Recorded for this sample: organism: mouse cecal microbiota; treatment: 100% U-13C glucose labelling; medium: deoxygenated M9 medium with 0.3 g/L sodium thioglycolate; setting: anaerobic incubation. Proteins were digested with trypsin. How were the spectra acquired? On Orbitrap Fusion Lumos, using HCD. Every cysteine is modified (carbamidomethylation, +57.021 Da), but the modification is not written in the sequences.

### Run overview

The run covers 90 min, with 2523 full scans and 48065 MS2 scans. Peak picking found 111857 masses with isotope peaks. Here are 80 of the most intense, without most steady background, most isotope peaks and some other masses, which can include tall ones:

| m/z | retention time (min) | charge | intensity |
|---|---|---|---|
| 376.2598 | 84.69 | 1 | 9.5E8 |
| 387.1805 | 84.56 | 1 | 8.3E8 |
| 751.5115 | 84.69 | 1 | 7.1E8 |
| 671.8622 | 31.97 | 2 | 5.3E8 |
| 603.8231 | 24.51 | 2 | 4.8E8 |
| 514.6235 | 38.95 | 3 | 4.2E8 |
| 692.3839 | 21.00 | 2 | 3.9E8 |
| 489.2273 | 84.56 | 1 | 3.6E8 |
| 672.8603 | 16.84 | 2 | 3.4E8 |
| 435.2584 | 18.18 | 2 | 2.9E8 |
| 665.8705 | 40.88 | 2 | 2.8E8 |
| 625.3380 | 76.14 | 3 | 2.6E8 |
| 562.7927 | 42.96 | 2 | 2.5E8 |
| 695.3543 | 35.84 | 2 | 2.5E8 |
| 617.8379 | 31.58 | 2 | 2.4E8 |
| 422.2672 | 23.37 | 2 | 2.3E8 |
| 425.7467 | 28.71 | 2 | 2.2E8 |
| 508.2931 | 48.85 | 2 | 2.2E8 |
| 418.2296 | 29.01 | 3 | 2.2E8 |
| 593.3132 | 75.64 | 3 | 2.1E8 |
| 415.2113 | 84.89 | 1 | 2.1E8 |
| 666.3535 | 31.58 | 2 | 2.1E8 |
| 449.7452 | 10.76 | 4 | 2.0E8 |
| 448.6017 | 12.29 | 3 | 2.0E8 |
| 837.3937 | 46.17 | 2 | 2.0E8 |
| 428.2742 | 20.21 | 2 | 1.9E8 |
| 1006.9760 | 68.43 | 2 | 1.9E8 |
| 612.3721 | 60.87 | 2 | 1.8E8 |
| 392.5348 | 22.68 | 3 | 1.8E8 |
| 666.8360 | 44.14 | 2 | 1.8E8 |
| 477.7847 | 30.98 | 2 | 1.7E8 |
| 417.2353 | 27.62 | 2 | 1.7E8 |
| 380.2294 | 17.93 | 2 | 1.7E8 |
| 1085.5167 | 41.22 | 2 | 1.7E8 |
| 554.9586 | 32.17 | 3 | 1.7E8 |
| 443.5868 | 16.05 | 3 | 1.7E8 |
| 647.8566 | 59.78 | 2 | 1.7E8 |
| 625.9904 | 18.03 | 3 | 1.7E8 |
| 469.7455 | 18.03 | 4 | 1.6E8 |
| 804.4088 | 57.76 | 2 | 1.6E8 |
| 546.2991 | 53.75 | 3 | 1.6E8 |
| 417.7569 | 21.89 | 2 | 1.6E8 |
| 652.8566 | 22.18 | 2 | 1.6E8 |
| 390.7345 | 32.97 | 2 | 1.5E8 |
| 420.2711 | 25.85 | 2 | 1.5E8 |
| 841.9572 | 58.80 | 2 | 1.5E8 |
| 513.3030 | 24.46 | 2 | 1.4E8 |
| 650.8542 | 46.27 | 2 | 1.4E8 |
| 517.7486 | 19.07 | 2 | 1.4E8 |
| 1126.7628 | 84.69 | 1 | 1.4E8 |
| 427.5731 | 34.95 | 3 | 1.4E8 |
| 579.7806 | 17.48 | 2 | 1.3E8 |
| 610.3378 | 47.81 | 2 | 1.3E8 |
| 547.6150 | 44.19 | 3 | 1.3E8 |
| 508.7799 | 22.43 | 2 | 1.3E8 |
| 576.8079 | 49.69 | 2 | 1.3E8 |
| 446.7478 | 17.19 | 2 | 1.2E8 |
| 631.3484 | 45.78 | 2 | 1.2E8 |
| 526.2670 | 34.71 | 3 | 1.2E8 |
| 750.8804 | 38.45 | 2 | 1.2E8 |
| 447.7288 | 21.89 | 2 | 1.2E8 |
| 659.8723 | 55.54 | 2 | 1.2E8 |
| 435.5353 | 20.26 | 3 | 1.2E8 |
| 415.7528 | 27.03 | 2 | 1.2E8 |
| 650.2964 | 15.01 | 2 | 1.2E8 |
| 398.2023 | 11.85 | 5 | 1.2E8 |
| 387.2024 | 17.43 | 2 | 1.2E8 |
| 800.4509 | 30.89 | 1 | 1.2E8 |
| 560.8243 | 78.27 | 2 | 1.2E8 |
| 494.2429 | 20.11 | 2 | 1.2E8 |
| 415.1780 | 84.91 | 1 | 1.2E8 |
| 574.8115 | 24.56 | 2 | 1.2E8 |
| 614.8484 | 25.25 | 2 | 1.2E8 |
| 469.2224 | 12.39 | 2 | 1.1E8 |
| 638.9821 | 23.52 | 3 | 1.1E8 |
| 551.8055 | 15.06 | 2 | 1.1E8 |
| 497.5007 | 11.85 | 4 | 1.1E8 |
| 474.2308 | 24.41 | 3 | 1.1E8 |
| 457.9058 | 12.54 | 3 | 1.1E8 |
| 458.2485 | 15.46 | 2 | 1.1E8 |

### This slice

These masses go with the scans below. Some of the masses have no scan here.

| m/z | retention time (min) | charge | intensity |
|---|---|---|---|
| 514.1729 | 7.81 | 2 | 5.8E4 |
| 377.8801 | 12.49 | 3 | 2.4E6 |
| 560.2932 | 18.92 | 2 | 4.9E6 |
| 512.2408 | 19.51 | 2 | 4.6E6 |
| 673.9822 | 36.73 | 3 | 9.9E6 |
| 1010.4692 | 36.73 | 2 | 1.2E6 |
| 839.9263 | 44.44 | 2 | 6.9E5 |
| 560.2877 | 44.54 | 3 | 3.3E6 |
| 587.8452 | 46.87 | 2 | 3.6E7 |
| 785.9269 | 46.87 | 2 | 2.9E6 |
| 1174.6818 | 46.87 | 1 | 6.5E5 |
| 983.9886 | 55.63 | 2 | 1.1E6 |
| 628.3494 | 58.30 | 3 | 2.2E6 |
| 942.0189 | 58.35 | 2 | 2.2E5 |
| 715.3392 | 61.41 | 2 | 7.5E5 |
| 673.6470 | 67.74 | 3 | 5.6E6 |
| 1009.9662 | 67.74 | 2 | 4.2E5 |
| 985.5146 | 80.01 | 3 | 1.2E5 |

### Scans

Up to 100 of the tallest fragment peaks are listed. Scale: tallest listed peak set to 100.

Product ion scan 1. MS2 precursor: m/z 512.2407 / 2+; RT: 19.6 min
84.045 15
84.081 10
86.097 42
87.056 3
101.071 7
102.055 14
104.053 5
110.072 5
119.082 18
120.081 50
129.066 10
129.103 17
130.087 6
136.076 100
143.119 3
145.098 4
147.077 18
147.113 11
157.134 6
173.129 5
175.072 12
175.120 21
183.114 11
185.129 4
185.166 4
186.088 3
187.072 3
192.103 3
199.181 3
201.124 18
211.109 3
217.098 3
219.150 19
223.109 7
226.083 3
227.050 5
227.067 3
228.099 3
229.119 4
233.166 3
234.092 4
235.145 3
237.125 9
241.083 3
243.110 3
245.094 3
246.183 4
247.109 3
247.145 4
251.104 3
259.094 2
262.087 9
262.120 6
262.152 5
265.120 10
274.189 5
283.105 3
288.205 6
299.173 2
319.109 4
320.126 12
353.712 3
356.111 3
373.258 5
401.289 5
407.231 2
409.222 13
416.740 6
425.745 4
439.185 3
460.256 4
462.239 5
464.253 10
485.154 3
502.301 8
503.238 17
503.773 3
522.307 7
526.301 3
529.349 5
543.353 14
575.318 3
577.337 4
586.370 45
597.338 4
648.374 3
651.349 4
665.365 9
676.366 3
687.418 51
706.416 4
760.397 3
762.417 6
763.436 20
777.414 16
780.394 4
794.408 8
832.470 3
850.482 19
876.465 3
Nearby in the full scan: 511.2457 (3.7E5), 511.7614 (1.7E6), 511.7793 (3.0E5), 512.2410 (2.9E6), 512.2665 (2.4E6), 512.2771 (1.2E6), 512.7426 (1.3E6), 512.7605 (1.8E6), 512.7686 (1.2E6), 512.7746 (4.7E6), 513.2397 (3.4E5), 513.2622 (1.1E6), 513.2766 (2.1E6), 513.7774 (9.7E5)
Match: QDEEIFSR
Reliability: 99%
Labelled peaks: 175.120 y1 | 262.152 y2 | 409.222 y3 | 522.307 y4 | 651.349 y5 | 780.394 y6 | 226.083 b2-H2O | 227.067 b2-NH3 | 356.111 b3-NH3 | 485.154 b4-NH3 | 101.071 a1 | 503.238 precursor-H2O 2+ | 84.045 imm. E-H2O | 86.097 imm. L/I | 102.055 imm. E | 120.081 imm. F

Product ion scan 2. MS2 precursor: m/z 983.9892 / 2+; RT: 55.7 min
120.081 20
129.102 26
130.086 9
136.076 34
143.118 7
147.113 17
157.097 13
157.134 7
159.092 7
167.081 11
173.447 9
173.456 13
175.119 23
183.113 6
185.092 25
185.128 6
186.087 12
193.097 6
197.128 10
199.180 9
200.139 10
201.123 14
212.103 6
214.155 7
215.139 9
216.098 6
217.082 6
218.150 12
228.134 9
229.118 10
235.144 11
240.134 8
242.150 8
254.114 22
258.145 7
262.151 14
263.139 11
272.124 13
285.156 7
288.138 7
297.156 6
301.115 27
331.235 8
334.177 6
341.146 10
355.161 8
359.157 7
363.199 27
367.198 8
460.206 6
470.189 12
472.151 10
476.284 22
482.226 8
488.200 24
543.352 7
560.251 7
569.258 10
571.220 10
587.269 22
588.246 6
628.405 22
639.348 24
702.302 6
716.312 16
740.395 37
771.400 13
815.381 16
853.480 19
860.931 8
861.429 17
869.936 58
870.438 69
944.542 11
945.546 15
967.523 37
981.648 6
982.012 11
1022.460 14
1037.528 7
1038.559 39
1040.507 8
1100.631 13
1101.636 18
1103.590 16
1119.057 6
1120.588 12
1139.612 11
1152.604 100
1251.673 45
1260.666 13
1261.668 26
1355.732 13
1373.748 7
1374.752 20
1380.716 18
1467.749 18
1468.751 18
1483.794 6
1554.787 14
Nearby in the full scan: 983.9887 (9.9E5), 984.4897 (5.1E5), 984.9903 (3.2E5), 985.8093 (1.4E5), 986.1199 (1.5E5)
Match: LDPSSSEVNANLTYLTSR
Reliability: 99%
Labelled peaks: 175.119 y1 | 262.151 y2 | 363.199 y3 | 476.284 y4 | 639.348 y5 | 740.395 y6 | 853.480 y7 | 967.523 y8 | 1038.559 y9 | 1152.604 y10 | 1251.673 y11 | 1380.716 y12 | 1467.749 y13 | 1554.787 y14 | 869.936 y16 2+ | 229.118 b2 | 587.269 b6 | 716.312 b7 | 815.381 b8 | 860.931 y16-H2O 2+ | 861.429 y16-NH3 2+ | 482.226 b5-H2O | 569.258 b6-H2O | 201.123 a2 | 157.097 internal PS-CO | 167.081 internal PS-H2O | 185.092 internal PS | 186.087 internal NA | 197.128 internal LT-H2O | 200.139 internal NL-CO | 215.139 internal LT | 217.082 internal SE | 228.134 internal NL | 254.114 internal PSS-H2O | 272.124 internal PSS | 285.156 internal VNA | 359.157 internal PSSS | 488.200 internal PSSSE | 136.076 imm. Y | 870.438 y16 2+ iso1 | 1468.751 y13 iso1

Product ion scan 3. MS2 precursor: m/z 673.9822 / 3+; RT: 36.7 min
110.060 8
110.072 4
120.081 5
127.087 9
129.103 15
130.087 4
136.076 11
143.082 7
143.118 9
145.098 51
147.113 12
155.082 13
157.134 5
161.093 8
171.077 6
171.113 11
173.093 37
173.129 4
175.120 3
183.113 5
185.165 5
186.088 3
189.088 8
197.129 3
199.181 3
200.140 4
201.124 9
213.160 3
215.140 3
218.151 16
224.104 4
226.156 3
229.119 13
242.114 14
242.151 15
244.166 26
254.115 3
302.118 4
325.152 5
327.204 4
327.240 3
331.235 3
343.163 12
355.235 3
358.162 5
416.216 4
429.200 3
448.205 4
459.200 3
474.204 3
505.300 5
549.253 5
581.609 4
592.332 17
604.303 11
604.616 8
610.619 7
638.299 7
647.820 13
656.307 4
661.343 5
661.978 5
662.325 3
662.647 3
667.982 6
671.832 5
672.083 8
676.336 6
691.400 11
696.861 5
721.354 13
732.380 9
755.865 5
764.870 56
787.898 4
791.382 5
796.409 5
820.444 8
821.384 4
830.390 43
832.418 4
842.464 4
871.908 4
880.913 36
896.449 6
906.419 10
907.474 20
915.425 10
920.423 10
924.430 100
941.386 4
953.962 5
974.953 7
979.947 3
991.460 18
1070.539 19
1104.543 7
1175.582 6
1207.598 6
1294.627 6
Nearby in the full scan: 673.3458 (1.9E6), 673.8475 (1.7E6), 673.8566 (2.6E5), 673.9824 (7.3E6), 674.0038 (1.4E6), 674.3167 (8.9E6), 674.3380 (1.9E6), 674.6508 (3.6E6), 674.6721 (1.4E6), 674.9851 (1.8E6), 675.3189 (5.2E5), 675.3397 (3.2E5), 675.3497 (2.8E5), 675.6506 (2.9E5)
Match: ATSTMSFSHYSEVSSSIAK
Reliability: 99%
Labelled peaks: 147.113 y1 | 218.151 y2 | 331.235 y3 | 505.300 y5 | 592.332 y6 | 691.400 y7 | 820.444 y8 | 907.474 y9 | 1070.539 y10 | 1207.598 y11 | 604.303 y11 2+ | 1294.627 y12 | 647.820 y12 2+ | 721.354 y13 2+ | 764.870 y14 2+ | 830.390 y15 2+ | 880.913 y16 2+ | 924.430 y17 2+ | 974.953 y18 2+ | 173.093 b2 | 129.103 y1-H2O | 130.087 y1-NH3 | 200.140 y2-H2O | 201.124 y2-NH3 | 755.865 y14-H2O 2+ | 821.384 y15-H2O 2+ | 871.908 y16-H2O 2+ | 915.425 y17-H2O 2+ | 155.082 b2-H2O | 242.114 b3-H2O | 343.163 b4-H2O | 474.204 b5-H2O | 145.098 a2 | 667.982 precursor-H2O 3+ | 161.093 internal TS-CO | 171.077 internal TS-H2O | 189.088 internal TS | 229.119 internal EV | 459.200 internal SFSH | 110.072 imm. H | 120.081 imm. F | 136.076 imm. Y

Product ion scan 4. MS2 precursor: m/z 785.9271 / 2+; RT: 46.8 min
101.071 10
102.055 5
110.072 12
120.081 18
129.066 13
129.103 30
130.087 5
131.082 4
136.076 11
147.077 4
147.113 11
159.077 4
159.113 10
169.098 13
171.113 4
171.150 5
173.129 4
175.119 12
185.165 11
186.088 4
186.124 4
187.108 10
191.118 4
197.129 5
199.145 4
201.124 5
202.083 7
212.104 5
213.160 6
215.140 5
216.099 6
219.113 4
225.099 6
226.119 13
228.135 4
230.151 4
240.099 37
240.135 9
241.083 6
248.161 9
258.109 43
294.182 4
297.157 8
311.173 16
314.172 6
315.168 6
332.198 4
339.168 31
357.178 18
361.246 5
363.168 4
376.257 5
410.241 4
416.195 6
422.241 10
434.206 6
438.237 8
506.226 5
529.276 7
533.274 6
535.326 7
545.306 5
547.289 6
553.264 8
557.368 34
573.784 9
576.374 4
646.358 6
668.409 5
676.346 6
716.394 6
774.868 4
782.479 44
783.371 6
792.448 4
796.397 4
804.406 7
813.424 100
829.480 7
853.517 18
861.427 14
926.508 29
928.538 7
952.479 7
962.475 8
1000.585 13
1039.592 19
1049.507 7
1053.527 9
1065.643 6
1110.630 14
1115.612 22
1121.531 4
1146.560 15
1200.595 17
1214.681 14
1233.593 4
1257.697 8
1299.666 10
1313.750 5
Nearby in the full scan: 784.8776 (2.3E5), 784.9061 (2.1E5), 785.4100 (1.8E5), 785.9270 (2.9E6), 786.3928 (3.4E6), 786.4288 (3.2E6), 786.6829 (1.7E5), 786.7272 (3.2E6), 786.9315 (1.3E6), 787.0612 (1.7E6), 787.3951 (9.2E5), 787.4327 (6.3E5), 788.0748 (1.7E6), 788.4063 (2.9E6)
Match: EQVVDFAPQPVITK
Reliability: 99%
Labelled peaks: 147.113 y1 | 248.161 y2 | 361.246 y3 | 557.368 y5 | 782.479 y7 | 853.517 y8 | 1000.585 y9 | 1115.612 y10 | 1214.681 y11 | 1313.750 y12 | 258.109 b2 | 357.178 b3 | 129.103 y1-H2O | 130.087 y1-NH3 | 230.151 y2-H2O | 240.099 b2-H2O | 241.083 b2-NH3 | 339.168 b3-H2O | 438.237 b4-H2O | 553.264 b5-H2O | 102.055 a1 | 297.157 internal APQ | 314.172 internal VVD | 422.241 internal PQPV | 535.326 internal PQPVI | 101.071 imm. Q | 120.081 imm. F
Further peaks fit a co-eluting peptide: VSQFALLPQGQVER/2 at m/z 786.43, with 175.119 y1 | 187.108 b2 | 315.168 b3 | 533.274 b5 | 646.358 b6 | 813.424 y7 | 926.508 y8 | 1039.592 y9 | 1110.630 y10 | 1257.697 y11

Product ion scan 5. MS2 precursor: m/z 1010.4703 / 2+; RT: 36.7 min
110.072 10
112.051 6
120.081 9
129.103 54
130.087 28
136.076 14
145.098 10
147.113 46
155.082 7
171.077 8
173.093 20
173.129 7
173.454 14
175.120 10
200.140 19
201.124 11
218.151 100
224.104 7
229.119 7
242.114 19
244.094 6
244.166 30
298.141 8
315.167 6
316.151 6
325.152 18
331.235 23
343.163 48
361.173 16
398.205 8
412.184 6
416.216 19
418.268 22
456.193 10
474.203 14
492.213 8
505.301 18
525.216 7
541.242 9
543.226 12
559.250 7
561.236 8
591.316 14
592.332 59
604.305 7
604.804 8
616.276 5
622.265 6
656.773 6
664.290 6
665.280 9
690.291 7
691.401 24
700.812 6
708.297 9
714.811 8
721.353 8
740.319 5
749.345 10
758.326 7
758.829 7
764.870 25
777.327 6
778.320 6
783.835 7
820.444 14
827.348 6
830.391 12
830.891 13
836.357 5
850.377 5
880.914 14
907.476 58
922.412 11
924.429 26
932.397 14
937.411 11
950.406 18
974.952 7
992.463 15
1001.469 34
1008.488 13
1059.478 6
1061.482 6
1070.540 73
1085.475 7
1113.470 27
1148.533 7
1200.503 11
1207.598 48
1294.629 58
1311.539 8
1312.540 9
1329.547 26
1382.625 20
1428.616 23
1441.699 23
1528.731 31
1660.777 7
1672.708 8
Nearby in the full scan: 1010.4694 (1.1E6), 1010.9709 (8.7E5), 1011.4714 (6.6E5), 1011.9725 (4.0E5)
The same neutral mass as scan 3, in a different charge state and at about the same time. Recurring here: that scan's y11 2+, y12, y13 2+, y14 2+, y15 2+, y16 2+, y17 2+ and y18 2+.
Match: ATSTMSFSHYSEVSSSIAK
Reliability: 99%
Labelled peaks: 147.113 y1 | 218.151 y2 | 331.235 y3 | 418.268 y4 | 505.301 y5 | 592.332 y6 | 691.401 y7 | 820.444 y8 | 907.476 y9 | 1070.540 y10 | 1207.598 y11 | 604.305 y11 2+ | 1294.629 y12 | 1441.699 y13 | 721.353 y13 2+ | 1528.731 y14 | 764.870 y14 2+ | 830.391 y15 2+ | 880.914 y16 2+ | 924.429 y17 2+ | 974.952 y18 2+ | 173.093 b2 | 361.173 b4 | 492.213 b5 | 950.406 b9 | 1113.470 b10 | 1200.503 b11 | 1329.547 b12 | 665.280 b12 2+ | 1428.616 b13 | 714.811 b13 2+ | 758.326 b14 2+ | 129.103 y1-H2O | 130.087 y1-NH3 | 200.140 y2-H2O | 201.124 y2-NH3 | 155.082 b2-H2O | 242.114 b3-H2O | 343.163 b4-H2O | 474.203 b5-H2O | 561.236 b6-H2O | 932.397 b9-H2O | 1311.539 b12-H2O | 836.357 b16-H2O 2+ | 145.098 a2 | 922.412 a9 | 1085.475 a10 | 1001.469 precursor-H2O 2+ | 229.119 internal EV | 298.141 internal SEV-H2O | 316.151 internal SEV | 110.072 imm. H | 120.081 imm. F | 136.076 imm. Y | 604.804 y11 2+ iso1 | 758.829 b14 2+ iso1 | 830.891 y15 2+ iso1 | 1312.540 b12-H2O iso1

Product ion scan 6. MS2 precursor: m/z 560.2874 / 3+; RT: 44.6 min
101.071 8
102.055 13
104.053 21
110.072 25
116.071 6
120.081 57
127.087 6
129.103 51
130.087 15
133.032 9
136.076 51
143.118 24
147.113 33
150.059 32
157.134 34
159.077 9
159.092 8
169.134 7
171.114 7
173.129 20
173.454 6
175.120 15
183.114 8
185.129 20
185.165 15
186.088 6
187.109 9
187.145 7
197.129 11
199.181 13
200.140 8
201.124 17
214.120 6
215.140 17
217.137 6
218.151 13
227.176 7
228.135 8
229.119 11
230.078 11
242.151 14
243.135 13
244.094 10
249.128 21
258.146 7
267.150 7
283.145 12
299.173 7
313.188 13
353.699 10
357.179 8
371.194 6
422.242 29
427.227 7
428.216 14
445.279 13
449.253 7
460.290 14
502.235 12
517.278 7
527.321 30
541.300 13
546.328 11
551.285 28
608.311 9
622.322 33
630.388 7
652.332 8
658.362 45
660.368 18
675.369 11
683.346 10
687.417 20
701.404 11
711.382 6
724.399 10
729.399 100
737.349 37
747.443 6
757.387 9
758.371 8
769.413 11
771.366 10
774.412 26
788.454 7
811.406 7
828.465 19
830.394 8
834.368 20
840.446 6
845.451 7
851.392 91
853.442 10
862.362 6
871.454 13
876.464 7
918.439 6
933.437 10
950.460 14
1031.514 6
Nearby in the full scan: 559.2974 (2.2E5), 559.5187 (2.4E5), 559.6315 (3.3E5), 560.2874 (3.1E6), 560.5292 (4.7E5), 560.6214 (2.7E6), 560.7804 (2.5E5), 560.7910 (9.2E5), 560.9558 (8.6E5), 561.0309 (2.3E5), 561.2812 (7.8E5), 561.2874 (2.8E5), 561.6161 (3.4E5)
Match: KVLADMAVNDAEGFAK
Reliability: 99%
Labelled peaks: 147.113 y1 | 218.151 y2 | 183.114 y3 2+ | 422.242 y4 | 551.285 y5 | 622.322 y6 | 737.349 y7 | 851.392 y8 | 950.460 y9 | 527.321 b5 | 658.362 b6 | 729.399 b7 | 828.465 b8 | 129.103 y1-H2O | 130.087 y1-NH3 | 200.140 y2-H2O | 201.124 y2-NH3 | 834.368 y8-NH3 | 933.437 y9-NH3 | 711.382 b7-H2O | 758.371 b15-NH3 2+ | 701.404 a7 | 102.055 imm. E | 104.053 imm. M | 120.081 imm. F

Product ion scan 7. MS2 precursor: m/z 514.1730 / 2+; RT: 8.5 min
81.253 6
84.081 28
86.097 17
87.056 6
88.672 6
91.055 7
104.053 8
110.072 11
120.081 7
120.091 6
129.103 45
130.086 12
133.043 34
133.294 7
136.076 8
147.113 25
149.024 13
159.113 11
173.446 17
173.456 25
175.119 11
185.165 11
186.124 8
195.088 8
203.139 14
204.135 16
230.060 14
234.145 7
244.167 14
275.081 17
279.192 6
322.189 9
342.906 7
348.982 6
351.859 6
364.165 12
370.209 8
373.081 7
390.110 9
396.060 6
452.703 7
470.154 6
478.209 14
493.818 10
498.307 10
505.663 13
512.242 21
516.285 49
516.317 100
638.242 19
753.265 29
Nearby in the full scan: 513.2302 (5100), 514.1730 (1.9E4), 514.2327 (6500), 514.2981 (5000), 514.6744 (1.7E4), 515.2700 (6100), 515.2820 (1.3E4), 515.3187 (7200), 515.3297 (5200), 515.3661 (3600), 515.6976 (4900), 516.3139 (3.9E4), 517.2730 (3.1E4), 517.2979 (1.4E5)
Match: CNDCNCGK
Reliability: 99%
Labelled peaks: 147.113 y1 | 204.135 y2 | 364.165 y3 | 478.209 y4 | 638.242 y5 | 753.265 y6 | 275.081 b2 | 390.110 b3 | 129.103 y1-H2O | 130.086 y1-NH3 | 186.124 y2-H2O | 373.081 b3-NH3 | 133.043 a1 | 505.663 precursor-NH3 2+ | 84.081 imm. K-NH3 | 87.056 imm. N

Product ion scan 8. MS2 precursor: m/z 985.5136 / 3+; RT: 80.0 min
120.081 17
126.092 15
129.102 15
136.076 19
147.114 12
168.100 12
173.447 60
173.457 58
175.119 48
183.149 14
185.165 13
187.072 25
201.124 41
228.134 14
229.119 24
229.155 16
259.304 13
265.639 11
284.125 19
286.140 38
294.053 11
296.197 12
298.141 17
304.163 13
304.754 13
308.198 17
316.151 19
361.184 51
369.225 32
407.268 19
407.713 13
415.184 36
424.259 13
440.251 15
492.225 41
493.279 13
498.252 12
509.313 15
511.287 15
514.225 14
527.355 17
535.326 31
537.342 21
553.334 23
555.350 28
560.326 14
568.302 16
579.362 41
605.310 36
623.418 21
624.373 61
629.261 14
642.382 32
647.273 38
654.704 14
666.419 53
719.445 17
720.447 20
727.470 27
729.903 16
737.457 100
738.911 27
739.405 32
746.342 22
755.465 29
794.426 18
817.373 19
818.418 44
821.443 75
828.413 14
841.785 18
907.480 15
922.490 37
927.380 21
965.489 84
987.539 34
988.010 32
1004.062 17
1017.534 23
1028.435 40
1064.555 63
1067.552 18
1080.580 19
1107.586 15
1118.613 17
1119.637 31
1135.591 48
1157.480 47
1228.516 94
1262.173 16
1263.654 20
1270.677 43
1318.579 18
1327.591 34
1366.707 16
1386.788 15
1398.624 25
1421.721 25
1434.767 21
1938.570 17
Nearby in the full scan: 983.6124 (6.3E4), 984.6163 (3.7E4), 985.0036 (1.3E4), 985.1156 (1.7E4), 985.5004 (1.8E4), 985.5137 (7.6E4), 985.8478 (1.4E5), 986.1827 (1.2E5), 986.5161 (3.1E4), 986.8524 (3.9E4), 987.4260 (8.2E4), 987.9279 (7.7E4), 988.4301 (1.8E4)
Match: DLGEPPLVTPSSQIVGTQAVFNVLMGER
Reliability: 99%
Labelled peaks: 175.119 y1 | 304.163 y2 | 361.184 y3 | 492.225 y4 | 605.310 y5 | 818.418 y7 | 965.489 y8 | 1064.555 y9 | 1135.591 y10 | 568.302 y10 2+ | 1263.654 y11 | 1421.721 y13 | 1067.552 y20 2+ | 1270.677 y24 2+ | 229.119 b2 | 286.140 b3 | 415.184 b4 | 821.443 b8 | 922.490 b9 | 1262.173 y24-NH3 2+ | 201.124 a2 | 284.125 internal GEP | 308.198 internal PPL | 407.268 internal PPLV | 120.081 imm. F

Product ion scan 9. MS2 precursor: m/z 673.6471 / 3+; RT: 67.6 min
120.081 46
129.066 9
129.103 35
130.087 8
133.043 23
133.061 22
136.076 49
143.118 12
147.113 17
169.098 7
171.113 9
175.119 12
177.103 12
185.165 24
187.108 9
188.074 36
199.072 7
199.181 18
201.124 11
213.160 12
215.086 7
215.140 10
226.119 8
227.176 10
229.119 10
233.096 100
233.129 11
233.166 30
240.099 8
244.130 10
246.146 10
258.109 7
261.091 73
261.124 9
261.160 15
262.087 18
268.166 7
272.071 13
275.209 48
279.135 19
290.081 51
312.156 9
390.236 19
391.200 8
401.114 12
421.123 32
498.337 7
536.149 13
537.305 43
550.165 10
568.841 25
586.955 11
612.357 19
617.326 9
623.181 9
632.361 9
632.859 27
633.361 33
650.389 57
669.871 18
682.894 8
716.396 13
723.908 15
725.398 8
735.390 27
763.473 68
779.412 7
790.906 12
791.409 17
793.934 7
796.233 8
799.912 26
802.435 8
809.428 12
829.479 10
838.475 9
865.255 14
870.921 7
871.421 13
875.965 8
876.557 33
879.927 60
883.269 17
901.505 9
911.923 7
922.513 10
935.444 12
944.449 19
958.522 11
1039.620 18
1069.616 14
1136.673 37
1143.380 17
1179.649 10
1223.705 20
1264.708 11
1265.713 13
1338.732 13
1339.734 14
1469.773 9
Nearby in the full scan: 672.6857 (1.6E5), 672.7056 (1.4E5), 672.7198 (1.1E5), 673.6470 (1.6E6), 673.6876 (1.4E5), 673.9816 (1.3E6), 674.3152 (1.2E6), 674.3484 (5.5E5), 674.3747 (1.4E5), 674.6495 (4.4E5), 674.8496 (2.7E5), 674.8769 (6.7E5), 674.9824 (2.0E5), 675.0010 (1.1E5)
Match: MECEMDSPYILLFDKK
Reliability: 99%
Labelled peaks: 147.113 y1 | 275.209 y2 | 390.236 y3 | 537.305 y4 | 650.389 y5 | 763.473 y6 | 876.557 y7 | 1039.620 y8 | 1136.673 y9 | 568.841 y9 2+ | 1223.705 y10 | 612.357 y10 2+ | 1338.732 y11 | 669.871 y11 2+ | 1469.773 y12 | 735.390 y12 2+ | 799.912 y13 2+ | 879.927 y14 2+ | 586.955 y14 3+ | 944.449 y15 2+ | 261.091 b2 | 421.123 b3 | 550.165 b4 | 796.233 b6 | 883.269 b7 | 1143.380 b9 | 129.103 y1-H2O | 130.087 y1-NH3 | 187.108 y3-NH3 2+ | 633.361 y5-NH3 | 790.906 y13-H2O 2+ | 870.921 y14-H2O 2+ | 871.421 y14-NH3 2+ | 935.444 y15-H2O 2+ | 865.255 b7-H2O | 233.096 a2 | 199.181 internal IL-CO | 227.176 internal IL | 233.129 internal PY-CO | 233.166 internal LF-CO | 244.130 internal DK | 261.124 internal PY | 261.160 internal LF | 262.087 internal EC-CO | 272.071 internal EC-H2O | 290.081 internal EC | 391.200 internal FDK | 536.149 internal CEMD | 120.081 imm. F | 133.043 imm. C(cam) | 136.076 imm. Y | 791.409 y13-H2O 2+ iso1 | 1339.734 y11 iso1

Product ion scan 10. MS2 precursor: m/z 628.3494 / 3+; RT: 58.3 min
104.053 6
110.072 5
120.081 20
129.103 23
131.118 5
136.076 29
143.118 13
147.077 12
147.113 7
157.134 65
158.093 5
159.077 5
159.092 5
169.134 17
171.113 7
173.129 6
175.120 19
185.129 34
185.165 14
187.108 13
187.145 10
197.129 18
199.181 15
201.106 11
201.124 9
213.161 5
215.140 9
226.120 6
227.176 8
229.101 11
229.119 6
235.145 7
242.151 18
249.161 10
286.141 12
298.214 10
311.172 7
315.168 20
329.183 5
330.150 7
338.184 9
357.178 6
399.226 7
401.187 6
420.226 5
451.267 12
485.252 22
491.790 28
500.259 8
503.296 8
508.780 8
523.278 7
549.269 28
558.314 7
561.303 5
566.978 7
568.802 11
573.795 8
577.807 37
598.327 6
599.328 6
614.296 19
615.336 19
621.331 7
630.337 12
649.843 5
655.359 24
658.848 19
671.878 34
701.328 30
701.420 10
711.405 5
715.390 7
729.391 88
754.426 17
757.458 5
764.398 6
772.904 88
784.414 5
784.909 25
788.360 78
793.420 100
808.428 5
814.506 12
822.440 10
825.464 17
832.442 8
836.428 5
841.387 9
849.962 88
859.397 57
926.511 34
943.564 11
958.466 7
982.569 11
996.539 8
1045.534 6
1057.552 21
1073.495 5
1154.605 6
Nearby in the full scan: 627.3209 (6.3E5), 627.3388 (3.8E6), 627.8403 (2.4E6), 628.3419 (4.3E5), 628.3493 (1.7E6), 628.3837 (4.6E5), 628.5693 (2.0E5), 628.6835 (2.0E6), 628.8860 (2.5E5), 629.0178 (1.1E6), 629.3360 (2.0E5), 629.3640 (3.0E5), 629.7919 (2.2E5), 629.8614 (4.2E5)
Match: ALLQDLNVDRIEVASAR
Reliability: 99%
Labelled peaks: 175.120 y1 | 503.296 y5 | 451.267 y8 2+ | 508.780 y9 2+ | 558.314 y10 2+ | 615.336 y11 2+ | 671.878 y12 2+ | 729.391 y13 2+ | 793.420 y14 2+ | 849.962 y15 2+ | 566.978 y15 3+ | 185.129 b2 | 298.214 b3 | 158.093 y1-NH3 | 784.414 y14-H2O 2+ | 784.909 y14-NH3 2+ | 561.303 b10-NH3 2+ | 157.134 a2 | 329.183 internal VASA | 357.178 internal LQD
Further peaks fit a co-eluting peptide: VPMTAVGFLYR/2 at m/z 627.34, with 197.129 b2 | 338.184 y2 | 500.259 b5 | 599.328 b6 | 655.359 y5 | 754.426 y6 | 825.464 y7 | 926.511 y8 | 1057.552 y9 | 1154.605 y10

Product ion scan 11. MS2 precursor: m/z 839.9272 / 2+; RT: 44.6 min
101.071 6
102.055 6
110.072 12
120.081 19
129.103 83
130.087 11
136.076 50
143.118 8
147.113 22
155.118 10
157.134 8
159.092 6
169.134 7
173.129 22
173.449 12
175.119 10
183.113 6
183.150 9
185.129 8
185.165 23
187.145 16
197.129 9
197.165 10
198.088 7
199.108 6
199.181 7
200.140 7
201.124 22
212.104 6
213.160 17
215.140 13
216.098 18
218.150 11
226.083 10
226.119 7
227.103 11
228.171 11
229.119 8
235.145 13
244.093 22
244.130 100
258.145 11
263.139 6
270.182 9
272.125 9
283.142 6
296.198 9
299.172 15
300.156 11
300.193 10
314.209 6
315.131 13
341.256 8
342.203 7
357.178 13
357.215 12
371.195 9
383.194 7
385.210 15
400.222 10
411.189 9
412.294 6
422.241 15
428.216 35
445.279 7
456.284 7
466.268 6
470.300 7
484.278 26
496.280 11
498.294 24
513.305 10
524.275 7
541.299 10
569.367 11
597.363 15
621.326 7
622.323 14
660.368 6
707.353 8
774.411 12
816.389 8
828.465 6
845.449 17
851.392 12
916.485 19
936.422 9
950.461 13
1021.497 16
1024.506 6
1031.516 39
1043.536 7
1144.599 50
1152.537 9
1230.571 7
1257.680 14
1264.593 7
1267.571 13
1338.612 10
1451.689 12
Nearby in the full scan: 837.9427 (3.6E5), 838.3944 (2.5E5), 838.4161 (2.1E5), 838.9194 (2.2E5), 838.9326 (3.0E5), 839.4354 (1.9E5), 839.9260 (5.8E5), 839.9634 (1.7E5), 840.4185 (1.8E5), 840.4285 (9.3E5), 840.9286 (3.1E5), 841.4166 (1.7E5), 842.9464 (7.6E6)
The same neutral mass as scan 6, in a different charge state and at about the same time. Shared peaks include scan 6's b8, y1, y2, y4, y6, y8 and y9.
Match: KVLADMAVNDAEGFAK
Reliability: 99%
Labelled peaks: 147.113 y1 | 218.150 y2 | 422.241 y4 | 622.323 y6 | 851.392 y8 | 950.461 y9 | 1021.497 y10 | 1152.537 y11 | 1267.571 y12 | 1338.612 y13 | 1451.689 y14 | 228.171 b2 | 341.256 b3 | 412.294 b4 | 828.465 b8 | 129.103 y1-H2O | 130.087 y1-NH3 | 200.140 y2-H2O | 201.124 y2-NH3 | 102.055 imm. E | 120.081 imm. F

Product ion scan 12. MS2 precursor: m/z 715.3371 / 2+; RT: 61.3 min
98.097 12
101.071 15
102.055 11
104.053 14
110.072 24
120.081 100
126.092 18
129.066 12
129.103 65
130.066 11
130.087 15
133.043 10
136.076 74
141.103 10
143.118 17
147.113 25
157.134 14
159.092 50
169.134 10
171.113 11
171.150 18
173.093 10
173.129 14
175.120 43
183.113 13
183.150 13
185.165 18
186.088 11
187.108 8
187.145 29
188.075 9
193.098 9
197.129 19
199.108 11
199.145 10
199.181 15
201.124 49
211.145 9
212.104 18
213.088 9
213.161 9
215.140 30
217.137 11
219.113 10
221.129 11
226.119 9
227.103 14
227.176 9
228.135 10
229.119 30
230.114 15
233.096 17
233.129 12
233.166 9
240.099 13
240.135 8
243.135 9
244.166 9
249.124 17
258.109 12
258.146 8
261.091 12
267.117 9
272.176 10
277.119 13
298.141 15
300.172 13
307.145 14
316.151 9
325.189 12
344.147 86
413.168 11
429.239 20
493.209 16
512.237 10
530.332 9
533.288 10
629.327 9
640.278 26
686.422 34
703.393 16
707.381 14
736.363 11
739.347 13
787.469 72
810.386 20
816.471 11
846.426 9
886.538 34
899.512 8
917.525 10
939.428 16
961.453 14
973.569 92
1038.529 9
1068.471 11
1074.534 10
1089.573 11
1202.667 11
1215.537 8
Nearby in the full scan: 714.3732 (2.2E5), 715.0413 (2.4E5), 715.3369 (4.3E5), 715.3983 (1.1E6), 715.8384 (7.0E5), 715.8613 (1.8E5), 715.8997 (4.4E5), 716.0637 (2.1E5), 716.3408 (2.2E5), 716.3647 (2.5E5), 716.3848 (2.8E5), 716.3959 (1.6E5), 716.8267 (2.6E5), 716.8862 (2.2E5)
Match: ITFEEAVFGCEK
Reliability: 99%
Labelled peaks: 147.113 y1 | 493.209 y4 | 640.278 y5 | 739.347 y6 | 810.386 y7 | 939.428 y8 | 1068.471 y9 | 1215.537 y10 | 215.140 b2 | 129.103 y1-H2O | 130.087 y1-NH3 | 258.146 y2-H2O | 197.129 b2-H2O | 187.145 a2 | 102.055 imm. E | 120.081 imm. F | 133.043 imm. C(cam)

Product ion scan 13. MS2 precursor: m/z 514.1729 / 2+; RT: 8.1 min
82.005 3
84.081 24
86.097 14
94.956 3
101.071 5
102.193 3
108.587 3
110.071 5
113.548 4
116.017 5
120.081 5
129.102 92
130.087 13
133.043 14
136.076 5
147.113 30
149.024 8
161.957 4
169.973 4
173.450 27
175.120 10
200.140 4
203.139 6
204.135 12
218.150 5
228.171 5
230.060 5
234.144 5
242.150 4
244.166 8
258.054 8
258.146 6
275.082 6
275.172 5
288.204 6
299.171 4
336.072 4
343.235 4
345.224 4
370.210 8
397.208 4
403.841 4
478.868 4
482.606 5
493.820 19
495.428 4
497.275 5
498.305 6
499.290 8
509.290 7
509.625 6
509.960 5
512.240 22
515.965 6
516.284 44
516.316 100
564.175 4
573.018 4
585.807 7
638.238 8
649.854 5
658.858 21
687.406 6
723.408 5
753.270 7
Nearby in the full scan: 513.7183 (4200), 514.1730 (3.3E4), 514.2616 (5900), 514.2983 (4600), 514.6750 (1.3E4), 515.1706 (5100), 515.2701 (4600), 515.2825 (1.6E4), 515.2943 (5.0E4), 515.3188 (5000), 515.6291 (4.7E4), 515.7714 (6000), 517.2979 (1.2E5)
Same precursor as scan 7 and at about the same time. Shared peaks include scan 7's b2, y1, y2, y5 and y6.
Match: CNDCNCGK
Reliability: 90%
Labelled peaks: 147.113 y1 | 204.135 y2 | 638.238 y5 | 753.270 y6 | 275.082 b2 | 129.102 y1-H2O | 130.087 y1-NH3 | 258.054 b2-NH3 | 133.043 a1 | 84.081 imm. K-NH3

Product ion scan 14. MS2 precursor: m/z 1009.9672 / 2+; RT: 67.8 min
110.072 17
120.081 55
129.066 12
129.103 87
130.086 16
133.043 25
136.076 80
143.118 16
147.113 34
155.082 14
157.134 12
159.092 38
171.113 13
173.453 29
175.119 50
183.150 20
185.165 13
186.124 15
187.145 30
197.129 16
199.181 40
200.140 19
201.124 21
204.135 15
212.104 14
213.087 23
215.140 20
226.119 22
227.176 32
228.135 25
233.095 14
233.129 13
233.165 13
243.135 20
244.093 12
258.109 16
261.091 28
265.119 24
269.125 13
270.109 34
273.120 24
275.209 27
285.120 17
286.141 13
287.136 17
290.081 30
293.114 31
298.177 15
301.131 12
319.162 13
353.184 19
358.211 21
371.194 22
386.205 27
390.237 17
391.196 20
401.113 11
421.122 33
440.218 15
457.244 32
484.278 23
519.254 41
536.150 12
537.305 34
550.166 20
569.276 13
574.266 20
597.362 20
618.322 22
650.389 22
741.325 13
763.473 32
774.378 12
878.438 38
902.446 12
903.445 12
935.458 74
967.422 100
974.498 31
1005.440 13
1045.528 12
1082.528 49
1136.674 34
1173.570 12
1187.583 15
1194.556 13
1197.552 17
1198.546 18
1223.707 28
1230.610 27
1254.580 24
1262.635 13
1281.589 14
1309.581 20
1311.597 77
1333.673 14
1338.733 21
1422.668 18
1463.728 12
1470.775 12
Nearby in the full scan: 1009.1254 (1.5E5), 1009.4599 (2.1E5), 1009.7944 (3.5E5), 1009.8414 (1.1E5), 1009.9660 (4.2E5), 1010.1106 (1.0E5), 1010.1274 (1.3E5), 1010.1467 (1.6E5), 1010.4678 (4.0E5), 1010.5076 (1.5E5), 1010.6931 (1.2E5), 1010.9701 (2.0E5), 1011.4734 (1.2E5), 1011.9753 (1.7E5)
Same neutral mass as scan 9, at another charge and at about the same time. The peaks in common include scan 9's y2, y3, y4, y5, y6, y9, y10 and y11.
Match: MECEMDSPYILLFDKK
Reliability: 99%
Labelled peaks: 147.113 y1 | 275.209 y2 | 390.237 y3 | 537.305 y4 | 650.389 y5 | 763.473 y6 | 1136.674 y9 | 1223.707 y10 | 1338.733 y11 | 261.091 b2 | 421.122 b3 | 550.166 b4 | 129.103 y1-H2O | 130.086 y1-NH3 | 233.095 a2 | 391.196 internal FDK | 536.150 internal CEMD | 120.081 imm. F | 133.043 imm. C(cam) | 136.076 imm. Y

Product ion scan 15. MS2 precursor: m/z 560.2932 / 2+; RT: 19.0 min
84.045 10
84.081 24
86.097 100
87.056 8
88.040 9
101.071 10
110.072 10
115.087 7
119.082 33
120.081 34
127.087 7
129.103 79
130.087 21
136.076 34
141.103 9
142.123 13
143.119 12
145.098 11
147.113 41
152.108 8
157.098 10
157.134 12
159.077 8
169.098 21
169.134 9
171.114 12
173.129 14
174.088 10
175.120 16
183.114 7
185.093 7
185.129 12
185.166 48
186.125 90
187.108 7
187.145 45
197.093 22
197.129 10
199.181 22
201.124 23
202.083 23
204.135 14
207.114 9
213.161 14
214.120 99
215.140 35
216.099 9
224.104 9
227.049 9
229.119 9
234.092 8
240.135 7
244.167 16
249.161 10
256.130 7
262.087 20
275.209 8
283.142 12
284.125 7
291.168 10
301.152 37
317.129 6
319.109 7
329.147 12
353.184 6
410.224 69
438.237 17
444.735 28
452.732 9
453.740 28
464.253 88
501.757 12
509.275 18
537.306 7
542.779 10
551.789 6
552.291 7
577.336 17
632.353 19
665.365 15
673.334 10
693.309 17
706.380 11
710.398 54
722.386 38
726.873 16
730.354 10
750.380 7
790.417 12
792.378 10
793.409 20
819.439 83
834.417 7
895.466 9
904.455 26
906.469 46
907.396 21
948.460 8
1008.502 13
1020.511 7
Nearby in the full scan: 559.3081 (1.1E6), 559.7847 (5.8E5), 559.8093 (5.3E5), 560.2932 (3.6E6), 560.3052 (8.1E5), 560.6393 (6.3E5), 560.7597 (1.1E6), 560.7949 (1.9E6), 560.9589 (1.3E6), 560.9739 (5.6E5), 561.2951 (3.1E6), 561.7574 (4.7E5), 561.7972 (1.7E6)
Match: VNSPGGAVFGSK
Reliability: 98%
Labelled peaks: 147.113 y1 | 291.168 y3 | 438.237 y4 | 537.306 y5 | 665.365 y7 | 722.386 y8 | 819.439 y9 | 410.224 y9 2+ | 906.469 y10 | 453.740 y10 2+ | 1020.511 y11 | 214.120 b2 | 301.152 b3 | 129.103 y1-H2O | 130.087 y1-NH3 | 353.184 y8-NH3 2+ | 444.735 y10-H2O 2+ | 501.757 y11-H2O 2+ | 197.093 b2-NH3 | 283.142 b3-H2O | 284.125 b3-NH3 | 186.125 a2 | 84.081 imm. K-NH3 | 87.056 imm. N | 120.081 imm. F

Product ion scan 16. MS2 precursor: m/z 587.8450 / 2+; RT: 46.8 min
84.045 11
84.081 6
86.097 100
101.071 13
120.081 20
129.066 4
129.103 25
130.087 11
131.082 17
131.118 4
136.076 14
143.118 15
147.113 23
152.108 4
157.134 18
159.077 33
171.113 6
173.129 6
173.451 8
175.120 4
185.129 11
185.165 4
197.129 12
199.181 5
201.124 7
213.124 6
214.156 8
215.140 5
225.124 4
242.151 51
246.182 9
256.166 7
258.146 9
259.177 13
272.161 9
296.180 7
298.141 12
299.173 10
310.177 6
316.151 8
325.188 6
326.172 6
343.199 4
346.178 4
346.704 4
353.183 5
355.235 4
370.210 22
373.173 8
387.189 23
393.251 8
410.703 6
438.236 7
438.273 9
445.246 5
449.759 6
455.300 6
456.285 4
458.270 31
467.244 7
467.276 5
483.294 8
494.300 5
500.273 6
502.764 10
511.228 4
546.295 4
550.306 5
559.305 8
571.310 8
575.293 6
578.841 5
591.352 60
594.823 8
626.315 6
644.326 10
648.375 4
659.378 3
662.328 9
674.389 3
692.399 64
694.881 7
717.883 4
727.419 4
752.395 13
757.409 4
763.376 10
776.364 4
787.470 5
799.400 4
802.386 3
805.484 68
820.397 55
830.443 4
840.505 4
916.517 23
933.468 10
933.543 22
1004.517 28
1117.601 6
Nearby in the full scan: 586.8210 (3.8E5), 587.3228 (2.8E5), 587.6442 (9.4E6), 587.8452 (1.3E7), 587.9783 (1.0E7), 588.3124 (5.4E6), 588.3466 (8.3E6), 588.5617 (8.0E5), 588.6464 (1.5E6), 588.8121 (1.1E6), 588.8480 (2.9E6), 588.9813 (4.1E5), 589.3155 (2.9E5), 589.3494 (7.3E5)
Match: AGIQLTPTFVK
Reliability: 99%
Labelled peaks: 147.113 y1 | 246.182 y2 | 393.251 y3 | 494.300 y4 | 591.352 y5 | 296.180 y5 2+ | 692.399 y6 | 346.704 y6 2+ | 805.484 y7 | 933.543 y8 | 467.276 y8 2+ | 129.066 b2 | 242.151 b3 | 370.210 b4 | 483.294 b5 | 129.103 y1-H2O | 130.087 y1-NH3 | 674.389 y6-H2O | 787.470 y7-H2O | 916.517 y8-NH3 | 458.270 y8-H2O 2+ | 353.183 b4-NH3 | 101.071 a2 | 214.156 a3 | 455.300 a5 | 578.841 precursor-H2O 2+ | 143.118 internal GI-CO | 171.113 internal GI | 197.129 internal LT-H2O | 215.140 internal LT | 299.173 internal GIQ | 325.188 internal QLT-H2O | 343.199 internal QLT | 346.178 internal PTF | 355.235 internal IQL | 445.246 internal PTFV | 456.285 internal IQLT | 84.045 imm. Q-NH3 | 84.081 imm. K-NH3 | 86.097 imm. L/I | 120.081 imm. F

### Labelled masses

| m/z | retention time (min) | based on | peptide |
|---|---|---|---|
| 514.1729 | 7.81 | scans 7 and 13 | CNDCNCGK |
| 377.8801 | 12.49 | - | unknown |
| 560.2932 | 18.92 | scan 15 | VNSPGGAVFGSK |
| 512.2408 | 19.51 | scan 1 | QDEEIFSR |
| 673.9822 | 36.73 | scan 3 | ATSTMSFSHYSEVSSSIAK |
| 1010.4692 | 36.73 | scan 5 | ATSTMSFSHYSEVSSSIAK |
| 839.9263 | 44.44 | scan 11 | KVLADMAVNDAEGFAK |
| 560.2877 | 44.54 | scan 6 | KVLADMAVNDAEGFAK |
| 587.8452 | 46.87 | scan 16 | AGIQLTPTFVK |
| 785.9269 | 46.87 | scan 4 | EQVVDFAPQPVITK |
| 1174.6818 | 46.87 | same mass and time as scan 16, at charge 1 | AGIQLTPTFVK |
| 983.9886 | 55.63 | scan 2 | LDPSSSEVNANLTYLTSR |
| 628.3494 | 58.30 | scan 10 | ALLQDLNVDRIEVASAR |
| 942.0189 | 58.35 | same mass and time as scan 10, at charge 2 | ALLQDLNVDRIEVASAR |
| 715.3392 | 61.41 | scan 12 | ITFEEAVFGCEK |
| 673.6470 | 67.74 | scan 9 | MECEMDSPYILLFDKK |
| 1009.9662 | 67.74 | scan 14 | MECEMDSPYILLFDKK |
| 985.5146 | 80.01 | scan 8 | DLGEPPLVTPSSQIVGTQAVFNVLMGER |